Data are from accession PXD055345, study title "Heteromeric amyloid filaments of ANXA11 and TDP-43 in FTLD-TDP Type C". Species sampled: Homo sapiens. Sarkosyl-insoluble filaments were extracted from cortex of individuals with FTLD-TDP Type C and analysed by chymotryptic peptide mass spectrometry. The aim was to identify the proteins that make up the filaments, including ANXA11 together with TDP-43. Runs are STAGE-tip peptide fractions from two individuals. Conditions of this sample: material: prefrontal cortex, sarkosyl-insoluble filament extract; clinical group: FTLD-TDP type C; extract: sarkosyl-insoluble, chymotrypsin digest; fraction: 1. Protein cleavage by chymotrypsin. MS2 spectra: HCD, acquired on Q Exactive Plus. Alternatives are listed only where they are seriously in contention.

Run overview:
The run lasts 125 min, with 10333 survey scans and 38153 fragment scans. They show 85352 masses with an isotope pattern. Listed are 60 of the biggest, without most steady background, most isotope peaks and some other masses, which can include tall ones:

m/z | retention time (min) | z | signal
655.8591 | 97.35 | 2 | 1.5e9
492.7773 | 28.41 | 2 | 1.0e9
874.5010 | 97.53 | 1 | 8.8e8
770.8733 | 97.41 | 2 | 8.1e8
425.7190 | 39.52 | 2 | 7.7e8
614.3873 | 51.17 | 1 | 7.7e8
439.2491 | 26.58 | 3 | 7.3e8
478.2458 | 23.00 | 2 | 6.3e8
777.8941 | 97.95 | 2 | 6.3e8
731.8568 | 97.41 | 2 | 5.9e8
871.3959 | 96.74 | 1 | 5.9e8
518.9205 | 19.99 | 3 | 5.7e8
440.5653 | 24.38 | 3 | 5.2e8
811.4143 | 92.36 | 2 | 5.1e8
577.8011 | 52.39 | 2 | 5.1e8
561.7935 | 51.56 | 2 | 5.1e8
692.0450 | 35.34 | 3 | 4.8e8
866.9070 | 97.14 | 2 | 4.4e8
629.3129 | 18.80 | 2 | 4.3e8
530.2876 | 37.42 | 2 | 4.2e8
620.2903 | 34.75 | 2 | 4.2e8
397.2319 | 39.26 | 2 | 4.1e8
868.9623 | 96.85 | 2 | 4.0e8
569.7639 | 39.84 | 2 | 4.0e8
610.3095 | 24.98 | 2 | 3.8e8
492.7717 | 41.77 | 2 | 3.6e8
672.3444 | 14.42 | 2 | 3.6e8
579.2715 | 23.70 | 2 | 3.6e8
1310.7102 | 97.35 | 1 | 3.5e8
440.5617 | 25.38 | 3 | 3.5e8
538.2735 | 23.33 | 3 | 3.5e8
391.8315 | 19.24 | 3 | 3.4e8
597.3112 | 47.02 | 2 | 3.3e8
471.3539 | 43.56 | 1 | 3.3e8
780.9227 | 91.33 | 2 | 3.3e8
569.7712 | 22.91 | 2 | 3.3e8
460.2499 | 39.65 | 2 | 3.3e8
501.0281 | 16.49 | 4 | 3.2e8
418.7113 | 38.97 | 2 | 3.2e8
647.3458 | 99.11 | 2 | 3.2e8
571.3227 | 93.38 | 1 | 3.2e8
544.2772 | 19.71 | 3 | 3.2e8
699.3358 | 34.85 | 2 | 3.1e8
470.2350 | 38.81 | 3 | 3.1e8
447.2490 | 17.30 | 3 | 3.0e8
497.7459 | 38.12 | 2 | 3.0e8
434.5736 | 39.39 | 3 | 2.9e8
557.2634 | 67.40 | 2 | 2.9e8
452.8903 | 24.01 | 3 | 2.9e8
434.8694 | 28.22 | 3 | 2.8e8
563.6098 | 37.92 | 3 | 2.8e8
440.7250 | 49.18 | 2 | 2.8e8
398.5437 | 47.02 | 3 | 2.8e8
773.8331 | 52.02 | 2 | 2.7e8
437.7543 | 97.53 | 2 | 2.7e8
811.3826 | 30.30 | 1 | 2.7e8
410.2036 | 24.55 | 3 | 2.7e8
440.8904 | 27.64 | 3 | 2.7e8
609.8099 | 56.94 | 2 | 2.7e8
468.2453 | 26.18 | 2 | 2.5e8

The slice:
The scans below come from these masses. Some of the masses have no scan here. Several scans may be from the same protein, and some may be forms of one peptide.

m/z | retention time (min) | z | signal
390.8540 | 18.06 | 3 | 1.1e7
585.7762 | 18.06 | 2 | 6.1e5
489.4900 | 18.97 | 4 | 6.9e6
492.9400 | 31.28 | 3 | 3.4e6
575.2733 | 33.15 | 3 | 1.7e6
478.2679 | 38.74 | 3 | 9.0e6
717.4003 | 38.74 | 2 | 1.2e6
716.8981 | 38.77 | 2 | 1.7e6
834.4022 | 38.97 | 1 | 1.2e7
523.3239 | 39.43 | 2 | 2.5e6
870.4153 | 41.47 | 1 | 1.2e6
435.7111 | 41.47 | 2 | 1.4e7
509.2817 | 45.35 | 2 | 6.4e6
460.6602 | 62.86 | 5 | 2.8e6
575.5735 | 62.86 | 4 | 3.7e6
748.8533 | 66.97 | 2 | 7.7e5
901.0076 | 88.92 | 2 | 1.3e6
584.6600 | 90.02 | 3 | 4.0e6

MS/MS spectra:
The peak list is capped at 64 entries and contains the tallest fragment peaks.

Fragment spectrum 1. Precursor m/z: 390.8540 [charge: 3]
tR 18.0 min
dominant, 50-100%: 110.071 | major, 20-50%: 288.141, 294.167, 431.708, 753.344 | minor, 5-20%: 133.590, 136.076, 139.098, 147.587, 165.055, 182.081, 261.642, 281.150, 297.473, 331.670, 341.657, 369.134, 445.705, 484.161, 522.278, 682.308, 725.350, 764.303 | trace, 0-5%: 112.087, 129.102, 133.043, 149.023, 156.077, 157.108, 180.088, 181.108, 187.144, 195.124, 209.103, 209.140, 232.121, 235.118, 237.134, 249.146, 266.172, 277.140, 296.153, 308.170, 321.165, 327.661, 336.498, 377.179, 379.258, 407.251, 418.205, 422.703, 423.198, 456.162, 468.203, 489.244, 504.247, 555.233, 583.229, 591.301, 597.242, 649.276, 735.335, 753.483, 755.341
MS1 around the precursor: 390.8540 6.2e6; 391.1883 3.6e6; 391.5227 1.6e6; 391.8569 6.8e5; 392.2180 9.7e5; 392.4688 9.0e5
Fragment annotation: y(1) (182.081) | y(2) (281.150) | y(3) (418.205) | y(4) (489.244) | y(5) (649.276) | y(6) (764.303) | b(2) (294.167) | b(2)++ (147.587) | b(3) (407.251) | b(4) (522.278) | b(4)++ (261.642) | b(5) (682.308) | b(5)++ (341.657) | b(6) (753.344) | b(6)++ (377.179) | b(7)++ (445.705) | b(2)-NH3 (277.140) | b(3)-H2O++ (195.124) | b(6)-H2O (735.335) | a(2) (266.172) | a(3) (379.258) | a(6) (725.350) | internal AH-CO (181.108) | internal AH (209.103) | internal HV-CO (209.140) | internal HV (237.134) | internal AHV (308.170) | internal C(cam)AH (369.134) | internal C(cam)AHV (468.203) | internal DC(cam)AH (484.161) | imm. H (110.071) | imm. R-NH3 (112.087) | imm. C(cam) (133.043) | imm. Y (136.076)
Sequences that fit:
1. RHIDC(cam)AHVY (near certain)

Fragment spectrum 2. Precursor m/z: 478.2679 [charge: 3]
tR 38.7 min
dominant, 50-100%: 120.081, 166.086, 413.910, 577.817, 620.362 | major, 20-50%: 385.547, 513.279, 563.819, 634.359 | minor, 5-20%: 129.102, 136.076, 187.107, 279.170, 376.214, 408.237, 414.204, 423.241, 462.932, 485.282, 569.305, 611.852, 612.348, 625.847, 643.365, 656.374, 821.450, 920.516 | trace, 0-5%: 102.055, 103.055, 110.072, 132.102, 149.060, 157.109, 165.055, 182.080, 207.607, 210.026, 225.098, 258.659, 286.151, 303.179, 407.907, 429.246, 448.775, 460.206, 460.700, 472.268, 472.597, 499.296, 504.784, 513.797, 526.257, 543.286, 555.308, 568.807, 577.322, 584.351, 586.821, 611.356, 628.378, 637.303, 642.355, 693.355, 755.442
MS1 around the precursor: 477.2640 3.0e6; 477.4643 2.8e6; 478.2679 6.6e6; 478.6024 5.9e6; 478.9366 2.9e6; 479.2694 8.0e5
Fragment annotation: y(1) (166.086) | y(2) (279.170) | y(5) (693.355) | y(6) (821.450) | y(7) (920.516) | b(2) (286.151) | b(3) (414.204) | b(3)++ (207.607) | b(4) (513.279) | b(5) (612.348) | b(7)++ (448.775) | b(9)++ (577.817) | b(10)++ (634.359) | b(8)-NH3++ (504.784) | b(9)-H2O++ (568.807) | b(9)-NH3++ (569.305) | b(10)-NH3++ (625.847) | a(4) (485.282) | a(5) (584.351) | precursor-H2O+++ (472.268) | precursor-NH3+++ (472.597) | internal KREE (543.286) | imm. E (102.055) | imm. F (120.081)
Sequences that fit:
1. REQVVKREELF (near certain)

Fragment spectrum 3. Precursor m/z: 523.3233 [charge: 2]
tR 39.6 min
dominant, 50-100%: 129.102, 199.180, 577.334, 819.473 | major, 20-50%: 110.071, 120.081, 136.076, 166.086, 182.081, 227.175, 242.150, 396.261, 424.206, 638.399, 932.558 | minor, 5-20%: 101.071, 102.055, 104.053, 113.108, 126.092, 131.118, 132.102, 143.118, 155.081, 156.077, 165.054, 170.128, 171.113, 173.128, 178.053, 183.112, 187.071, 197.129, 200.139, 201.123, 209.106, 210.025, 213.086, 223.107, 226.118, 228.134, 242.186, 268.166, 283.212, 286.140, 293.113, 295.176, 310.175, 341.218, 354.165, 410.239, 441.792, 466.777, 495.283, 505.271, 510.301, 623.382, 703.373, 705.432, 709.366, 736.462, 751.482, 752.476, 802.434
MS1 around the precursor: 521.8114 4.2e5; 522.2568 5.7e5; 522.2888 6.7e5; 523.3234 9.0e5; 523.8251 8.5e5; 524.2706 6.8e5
Fragment annotation: y(1) (182.081) | y(2) (310.175) | y(5) (577.334) | y(6) (705.432) | y(7) (819.473) | y(7)++ (410.239) | y(8) (932.558) | y(8)++ (466.777) | b(2) (227.175) | b(3) (341.218) | b(6) (623.382) | b(7) (736.462) | a(2) (199.180) | internal PGL (268.166) | internal KPGL (396.261) | imm. Y (136.076)
Sequences that fit:
1. ILNKPGLKY (near certain)

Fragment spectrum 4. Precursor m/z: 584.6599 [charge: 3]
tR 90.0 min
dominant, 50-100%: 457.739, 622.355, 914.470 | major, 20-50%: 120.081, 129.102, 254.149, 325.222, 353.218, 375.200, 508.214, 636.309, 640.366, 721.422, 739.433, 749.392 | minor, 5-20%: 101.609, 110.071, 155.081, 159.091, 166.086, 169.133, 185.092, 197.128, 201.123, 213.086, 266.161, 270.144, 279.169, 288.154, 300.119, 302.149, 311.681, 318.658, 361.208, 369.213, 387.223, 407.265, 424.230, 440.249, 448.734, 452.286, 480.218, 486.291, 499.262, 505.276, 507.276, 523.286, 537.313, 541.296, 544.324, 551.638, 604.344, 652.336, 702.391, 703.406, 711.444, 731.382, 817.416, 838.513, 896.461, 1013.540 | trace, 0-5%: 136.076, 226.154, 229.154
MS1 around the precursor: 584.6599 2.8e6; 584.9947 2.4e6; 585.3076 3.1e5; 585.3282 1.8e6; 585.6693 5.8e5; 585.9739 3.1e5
Fragment annotation: y(1) (166.086) | y(2) (279.169) | y(3) (407.265) | y(4) (544.324) | y(6) (702.391) | y(7) (817.416) | y(8) (914.470) | y(8)++ (457.739) | y(9) (1013.540) | y(9)++ (507.276) | y(16)+++ (551.638) | b(2) (197.128) | b(3) (254.149) | b(4) (353.218) | b(5) (452.286) | b(7) (640.366) | b(8) (739.433) | y(8)-H2O (896.461) | y(8)-H2O++ (448.734) | b(7)-H2O (622.355) | b(8)-H2O (721.422) | a(2) (169.133) | a(3) (226.154) | a(4) (325.222) | internal PG (155.081) | internal PD-CO (185.092) | internal TV (201.123) | internal PD (213.086) | internal HK (266.161) | internal VST-H2O (270.144) | internal VST (288.154) | internal PDS (300.119) | internal VVST (387.223) | internal SAHK (424.230) | internal PGVVS (440.249) | internal PDSAH (508.214) | internal PGVVST (541.296) | internal PDSAHK (636.309) | imm. H (110.071) | imm. F (120.081)
Sequences that fit:
1. VPGVVSTVVPDSAHKLF (very likely)

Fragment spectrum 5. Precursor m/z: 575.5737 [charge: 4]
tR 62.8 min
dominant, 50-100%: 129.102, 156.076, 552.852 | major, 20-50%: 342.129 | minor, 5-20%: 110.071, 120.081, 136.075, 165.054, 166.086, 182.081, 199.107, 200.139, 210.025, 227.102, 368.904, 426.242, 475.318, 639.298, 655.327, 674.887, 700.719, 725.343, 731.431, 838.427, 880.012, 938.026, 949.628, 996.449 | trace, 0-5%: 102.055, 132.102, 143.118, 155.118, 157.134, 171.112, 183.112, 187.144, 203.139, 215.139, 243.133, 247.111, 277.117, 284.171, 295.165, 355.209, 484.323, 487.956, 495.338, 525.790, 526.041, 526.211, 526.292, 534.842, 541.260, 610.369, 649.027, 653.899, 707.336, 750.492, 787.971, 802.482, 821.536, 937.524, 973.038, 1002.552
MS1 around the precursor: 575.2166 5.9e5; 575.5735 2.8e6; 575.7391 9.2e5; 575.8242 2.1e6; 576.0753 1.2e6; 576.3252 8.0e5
Fragment annotation: y(1) (156.076) | y(2) (284.171) | y(3) (355.209) | y(6) (610.369) | y(10)++ (552.852) | y(10)+++ (368.904) | y(12)++ (674.887) | y(13)++ (731.431) | y(13)+++ (487.956) | y(14)++ (787.971) | y(16)++ (880.012) | y(19)+++ (700.719) | y(19)++++ (525.790) | b(2) (200.139) | b(5) (541.260) | b(7) (725.343) | b(8) (838.427) | b(17)++ (937.524) | b(18)++ (973.038) | b(18)+++ (649.027) | b(2)-NH3 (183.112) | b(7)-H2O (707.336) | internal PE-CO (199.107) | internal LE-CO (215.139) | internal PE (227.102) | internal LE (243.133) | internal PED (342.129) | internal PRIK (495.338) | internal PEDPS (526.211) | internal PEDPSL (639.298) | internal PSLLED (655.327) | imm. E (102.055) | imm. H (110.071) | y(19)++++ isotope (526.041) | y(19)++++ 2nd isotope (526.292) | b(17)++ isotope (938.026)
Sequences that fit:
1. AKPEDPSLLEDPRIKAIAAKH (near certain)

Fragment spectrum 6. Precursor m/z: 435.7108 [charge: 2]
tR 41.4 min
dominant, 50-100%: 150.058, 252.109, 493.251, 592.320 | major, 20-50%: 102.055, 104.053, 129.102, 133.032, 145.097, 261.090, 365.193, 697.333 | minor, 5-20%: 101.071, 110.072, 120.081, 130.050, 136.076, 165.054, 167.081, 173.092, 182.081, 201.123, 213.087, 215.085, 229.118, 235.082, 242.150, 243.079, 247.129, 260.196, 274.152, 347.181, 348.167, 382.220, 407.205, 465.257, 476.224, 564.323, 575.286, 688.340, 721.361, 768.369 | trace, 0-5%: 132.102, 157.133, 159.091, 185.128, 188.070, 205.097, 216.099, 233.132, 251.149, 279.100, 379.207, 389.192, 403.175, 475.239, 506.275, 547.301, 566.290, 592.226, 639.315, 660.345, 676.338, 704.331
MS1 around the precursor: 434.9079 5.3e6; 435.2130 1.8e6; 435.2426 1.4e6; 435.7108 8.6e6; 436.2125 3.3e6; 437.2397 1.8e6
Fragment annotation: y(1) (150.058) | y(2) (279.100) | b(2) (252.109) | b(3) (365.193) | b(4) (493.251) | b(4)++ (247.129) | b(5) (592.320) | b(6) (721.361) | y(2)-H2O (261.090) | b(2)-NH3 (235.082) | b(3)-H2O (347.181) | b(3)-NH3 (348.167) | b(4)-H2O (475.239) | b(4)-NH3 (476.224) | b(6)-NH3 (704.331) | a(4) (465.257) | a(5) (564.323) | internal VE-CO (201.123) | internal VE (229.118) | internal LQ (242.150) | internal HL (251.149) | internal HLQ (379.207) | imm. Q (101.071) | imm. E (102.055) | imm. M (104.053) | imm. H (110.072)
Sequences that fit:
1. NHLQVEM (near certain)

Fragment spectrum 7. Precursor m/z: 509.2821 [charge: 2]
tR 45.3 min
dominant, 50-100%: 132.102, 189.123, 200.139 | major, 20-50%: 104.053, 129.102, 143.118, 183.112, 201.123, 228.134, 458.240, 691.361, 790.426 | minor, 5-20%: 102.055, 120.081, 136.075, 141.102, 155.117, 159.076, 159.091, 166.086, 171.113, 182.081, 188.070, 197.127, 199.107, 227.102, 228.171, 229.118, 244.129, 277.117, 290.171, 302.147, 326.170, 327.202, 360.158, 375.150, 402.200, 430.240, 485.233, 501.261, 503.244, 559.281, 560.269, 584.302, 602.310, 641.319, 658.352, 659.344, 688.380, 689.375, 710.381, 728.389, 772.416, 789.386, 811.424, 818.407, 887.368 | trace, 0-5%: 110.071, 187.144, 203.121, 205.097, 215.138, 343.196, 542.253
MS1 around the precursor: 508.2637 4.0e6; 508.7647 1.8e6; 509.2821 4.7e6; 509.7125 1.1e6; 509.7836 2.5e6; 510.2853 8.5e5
Fragment annotation: y(1) (132.102) | y(2) (189.123) | y(3) (290.171) | y(7) (691.361) | y(8) (790.426) | b(2) (228.134) | b(3) (327.202) | b(7) (728.389) | y(2)-H2O (171.113) | y(4)-H2O (343.196) | y(8)-H2O (772.416) | b(7)-H2O (710.381) | b(8)-H2O (811.424) | a(2) (200.139) | internal DSAT (375.150) | internal KDSA (402.200)
Sequences that fit:
1. NLVKDSATGL (near certain)

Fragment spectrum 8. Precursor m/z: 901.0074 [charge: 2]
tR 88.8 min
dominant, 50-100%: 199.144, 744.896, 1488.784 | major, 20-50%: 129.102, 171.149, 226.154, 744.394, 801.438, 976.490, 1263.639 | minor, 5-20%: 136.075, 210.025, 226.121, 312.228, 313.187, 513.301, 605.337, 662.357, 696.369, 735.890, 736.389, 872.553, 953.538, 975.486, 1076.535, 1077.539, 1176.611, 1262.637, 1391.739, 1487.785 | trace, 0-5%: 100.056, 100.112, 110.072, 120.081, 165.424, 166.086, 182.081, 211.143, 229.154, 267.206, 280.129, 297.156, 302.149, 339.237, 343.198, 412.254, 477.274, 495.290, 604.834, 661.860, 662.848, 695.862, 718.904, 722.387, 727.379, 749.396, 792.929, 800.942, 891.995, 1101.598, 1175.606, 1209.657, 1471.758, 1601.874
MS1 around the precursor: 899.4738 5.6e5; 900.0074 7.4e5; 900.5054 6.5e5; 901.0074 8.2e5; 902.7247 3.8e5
Fragment annotation: y(1) (166.086) | y(2) (280.129) | y(6) (749.396) | y(8) (975.486) | y(9) (1076.535) | y(10) (1175.606) | y(11) (1262.637) | y(12)++ (695.862) | y(13) (1487.785) | y(13)++ (744.394) | y(14)++ (800.942) | b(2) (199.144) | b(3) (312.228) | a(2) (171.149) | internal PKS (313.187) | internal IPK (339.237) | internal PKSV (412.254) | internal PKSVT (513.301) | internal PERIAE (696.369) | imm. F (120.081) | y(13)++ isotope (744.896) | y(14)++ isotope (801.438) | y(8) isotope (976.490) | y(9) isotope (1077.539) | y(10) isotope (1176.611) | y(11) isotope (1263.639) | y(13) isotope (1488.784)
Sequences that fit:
1. VVIPKSVTPERIAENF with an M+2 precursor (near certain)

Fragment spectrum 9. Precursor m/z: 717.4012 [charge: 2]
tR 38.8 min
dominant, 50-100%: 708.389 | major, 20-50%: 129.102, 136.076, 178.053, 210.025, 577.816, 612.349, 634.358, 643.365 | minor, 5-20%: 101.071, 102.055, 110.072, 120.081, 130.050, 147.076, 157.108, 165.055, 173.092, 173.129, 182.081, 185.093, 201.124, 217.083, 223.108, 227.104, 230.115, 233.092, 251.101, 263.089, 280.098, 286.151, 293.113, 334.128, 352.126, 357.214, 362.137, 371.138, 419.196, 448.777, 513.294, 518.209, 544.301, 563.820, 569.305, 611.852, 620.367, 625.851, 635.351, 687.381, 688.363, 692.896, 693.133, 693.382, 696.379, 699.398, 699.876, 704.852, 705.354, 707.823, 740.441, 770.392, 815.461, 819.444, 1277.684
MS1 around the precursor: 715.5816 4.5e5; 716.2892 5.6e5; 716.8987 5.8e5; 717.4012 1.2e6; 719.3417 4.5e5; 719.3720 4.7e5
Fragment annotation: b(2) (286.151) | b(5) (612.349) | b(6) (740.441) | b(7)++ (448.777) | b(8)++ (513.294) | b(9)++ (577.816) | b(10)++ (634.358) | b(9)-NH3++ (569.305) | b(10)-NH3++ (625.851) | precursor-NH3++ (708.389) | imm. Q (101.071) | imm. E (102.055) | imm. F (120.081)
Sequences that fit:
1. REQVVKREELF with an M+1 precursor (near certain)

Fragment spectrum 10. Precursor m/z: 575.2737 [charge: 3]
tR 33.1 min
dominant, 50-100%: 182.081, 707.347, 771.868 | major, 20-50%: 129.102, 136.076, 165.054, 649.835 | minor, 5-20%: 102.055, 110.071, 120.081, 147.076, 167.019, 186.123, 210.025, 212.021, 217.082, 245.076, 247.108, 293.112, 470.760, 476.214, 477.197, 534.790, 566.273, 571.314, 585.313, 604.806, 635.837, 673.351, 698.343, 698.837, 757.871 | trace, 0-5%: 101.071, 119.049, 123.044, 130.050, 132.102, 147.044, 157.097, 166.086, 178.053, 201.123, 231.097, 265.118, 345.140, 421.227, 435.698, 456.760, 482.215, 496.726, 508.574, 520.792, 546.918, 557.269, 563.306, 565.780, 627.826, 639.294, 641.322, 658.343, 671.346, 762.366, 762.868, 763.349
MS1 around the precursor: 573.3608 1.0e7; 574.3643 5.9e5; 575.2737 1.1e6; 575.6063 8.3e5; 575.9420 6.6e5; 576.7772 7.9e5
Fragment annotation: y(1) (182.081) | b(7)++ (421.227) | b(8)++ (470.760) | b(9)++ (534.790) | b(10)++ (585.313) | b(11)++ (649.835) | b(12)++ (707.347) | b(13)++ (771.868) | y(2)-H2O (293.112) | b(11)-NH3++ (641.322) | b(12)-H2O++ (698.343) | b(12)-NH3++ (698.837) | b(13)-H2O++ (762.868) | b(13)-NH3++ (763.349) | internal ED-CO (217.082) | internal TE (231.097) | internal ED (245.076) | imm. Q (101.071) | imm. E (102.055) | imm. Y (136.076)
Sequences that fit:
1. RTQRPAMVQTEDEY (near certain)

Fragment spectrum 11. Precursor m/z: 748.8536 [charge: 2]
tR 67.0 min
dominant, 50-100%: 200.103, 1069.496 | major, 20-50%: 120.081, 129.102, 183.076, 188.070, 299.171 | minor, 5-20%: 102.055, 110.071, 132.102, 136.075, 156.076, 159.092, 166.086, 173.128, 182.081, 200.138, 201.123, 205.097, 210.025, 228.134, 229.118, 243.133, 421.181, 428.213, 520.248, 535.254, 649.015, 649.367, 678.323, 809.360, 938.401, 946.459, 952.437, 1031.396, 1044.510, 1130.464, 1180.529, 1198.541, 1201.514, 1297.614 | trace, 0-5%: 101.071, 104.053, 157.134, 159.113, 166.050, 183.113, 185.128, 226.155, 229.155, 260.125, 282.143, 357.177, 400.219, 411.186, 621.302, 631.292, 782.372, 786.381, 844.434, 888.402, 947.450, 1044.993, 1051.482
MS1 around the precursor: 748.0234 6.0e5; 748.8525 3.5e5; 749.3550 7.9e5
Fragment annotation: y(1) (132.102) | y(7) (786.381) | y(10) (1069.496) | y(10)++ (535.254) | y(11) (1198.541) | y(12) (1297.614) | b(2) (200.103) | b(3) (299.171) | b(4) (428.213) | b(9) (947.450) | y(2)-H2O (243.133) | y(10)-H2O (1051.482) | y(11)-H2O (1180.529) | b(2)-NH3 (183.076) | b(3)-NH3 (282.143) | b(4)-NH3 (411.186) | a(4) (400.219) | internal VT-CO (173.128) | internal VT-H2O (183.113) | internal QV-CO (200.138) | internal VT (201.123) | internal QV (228.134) | internal VE (229.118) | internal QVE (357.177) | internal PGEH (421.181) | internal PGEHV (520.248) | internal PGEHVT (621.302) | imm. Q (101.071) | imm. E (102.055) | imm. M (104.053) | imm. H (110.071)
Sequences that fit:
1. AQVEPGEHVTGMEL (very likely)

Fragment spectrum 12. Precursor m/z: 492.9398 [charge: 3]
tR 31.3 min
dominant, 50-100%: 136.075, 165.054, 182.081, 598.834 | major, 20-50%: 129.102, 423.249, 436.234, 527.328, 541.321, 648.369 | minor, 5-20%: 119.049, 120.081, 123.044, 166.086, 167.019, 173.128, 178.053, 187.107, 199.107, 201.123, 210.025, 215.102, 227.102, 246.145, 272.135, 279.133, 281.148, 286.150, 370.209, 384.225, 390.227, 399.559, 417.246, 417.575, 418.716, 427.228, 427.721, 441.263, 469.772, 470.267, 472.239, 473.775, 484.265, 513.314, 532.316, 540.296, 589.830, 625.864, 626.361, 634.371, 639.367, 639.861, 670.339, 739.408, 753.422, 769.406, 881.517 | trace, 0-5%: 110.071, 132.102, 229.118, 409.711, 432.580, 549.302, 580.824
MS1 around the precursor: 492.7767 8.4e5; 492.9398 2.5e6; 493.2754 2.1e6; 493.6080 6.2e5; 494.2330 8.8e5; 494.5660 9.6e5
Fragment annotation: y(1) (182.081) | y(2) (281.148) | b(2) (286.150) | b(4) (527.328) | b(6) (753.422) | b(7) (881.517) | b(7)++ (441.263) | b(9)++ (541.321) | b(10)++ (598.834) | b(11)++ (648.369) | b(9)-H2O++ (532.316) | b(10)-H2O++ (589.830) | b(11)-H2O++ (639.367) | internal TV-CO (173.128) | internal VD-CO (187.107) | internal PE-CO (199.107) | internal TV (201.123) | internal VD (215.102) | internal PE (227.102) | internal PEKTVD (670.339) | imm. Y (136.075)
Sequences that fit:
1. ERIKPEKTVDVY (near certain)

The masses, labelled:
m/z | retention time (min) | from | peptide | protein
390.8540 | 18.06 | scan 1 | RHIDC(cam)AHVY | AKR1B1
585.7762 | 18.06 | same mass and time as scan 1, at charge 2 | RHIDC(cam)AHVY | AKR1B1
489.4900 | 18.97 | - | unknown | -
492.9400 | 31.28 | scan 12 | ERIKPEKTVDVY | PTPRS
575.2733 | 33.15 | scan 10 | RTQRPAMVQTEDEY | PTPRS
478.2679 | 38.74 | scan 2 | REQVVKREELF | AKR1B1
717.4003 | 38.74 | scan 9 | REQVVKREELF with an M+1 precursor | AKR1B1
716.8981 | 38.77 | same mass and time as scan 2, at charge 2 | REQVVKREELF | AKR1B1
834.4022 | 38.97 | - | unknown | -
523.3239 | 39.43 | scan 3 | ILNKPGLKY | AKR1B1 (or a close relative)
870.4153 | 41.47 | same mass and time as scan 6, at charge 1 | NHLQVEM | AKR1B1
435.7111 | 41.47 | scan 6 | NHLQVEM | AKR1B1
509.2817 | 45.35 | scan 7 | NLVKDSATGL | U2AF2
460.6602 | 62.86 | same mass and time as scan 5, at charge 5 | AKPEDPSLLEDPRIKAIAAKH | AKR1B1
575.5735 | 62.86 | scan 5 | AKPEDPSLLEDPRIKAIAAKH | AKR1B1
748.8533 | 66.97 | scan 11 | AQVEPGEHVTGMEL | PTPRS
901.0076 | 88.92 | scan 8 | VVIPKSVTPERIAENF with an M+2 precursor | AKR1B1
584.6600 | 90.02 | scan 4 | VPGVVSTVVPDSAHKLF | U2AF2

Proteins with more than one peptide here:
- Scans 1, 2, 3, 5, 6, 8 and 9: 6 peptides of Aldo-keto reductase family 1 member B1 (AKR1B1, P15121). These scans cover residues 41-49, 64-74, 163-178, 221-241 and 259-274 of its 316 residues. 1 of the peptides could also come from a close relative.
- Scans 4 and 7: 2 peptides of Splicing factor U2AF 65 kDa subunit (U2AF2, P26368). These scans cover residues 246-262 and 289-298 of its 475 residues.
- Scans 10, 11 and 12: 3 peptides of Receptor-type tyrosine-protein phosphatase S (PTPRS, Q13332). These scans cover residues 1607-1618, 1669-1682 and 1916-1929 of its 1948 residues.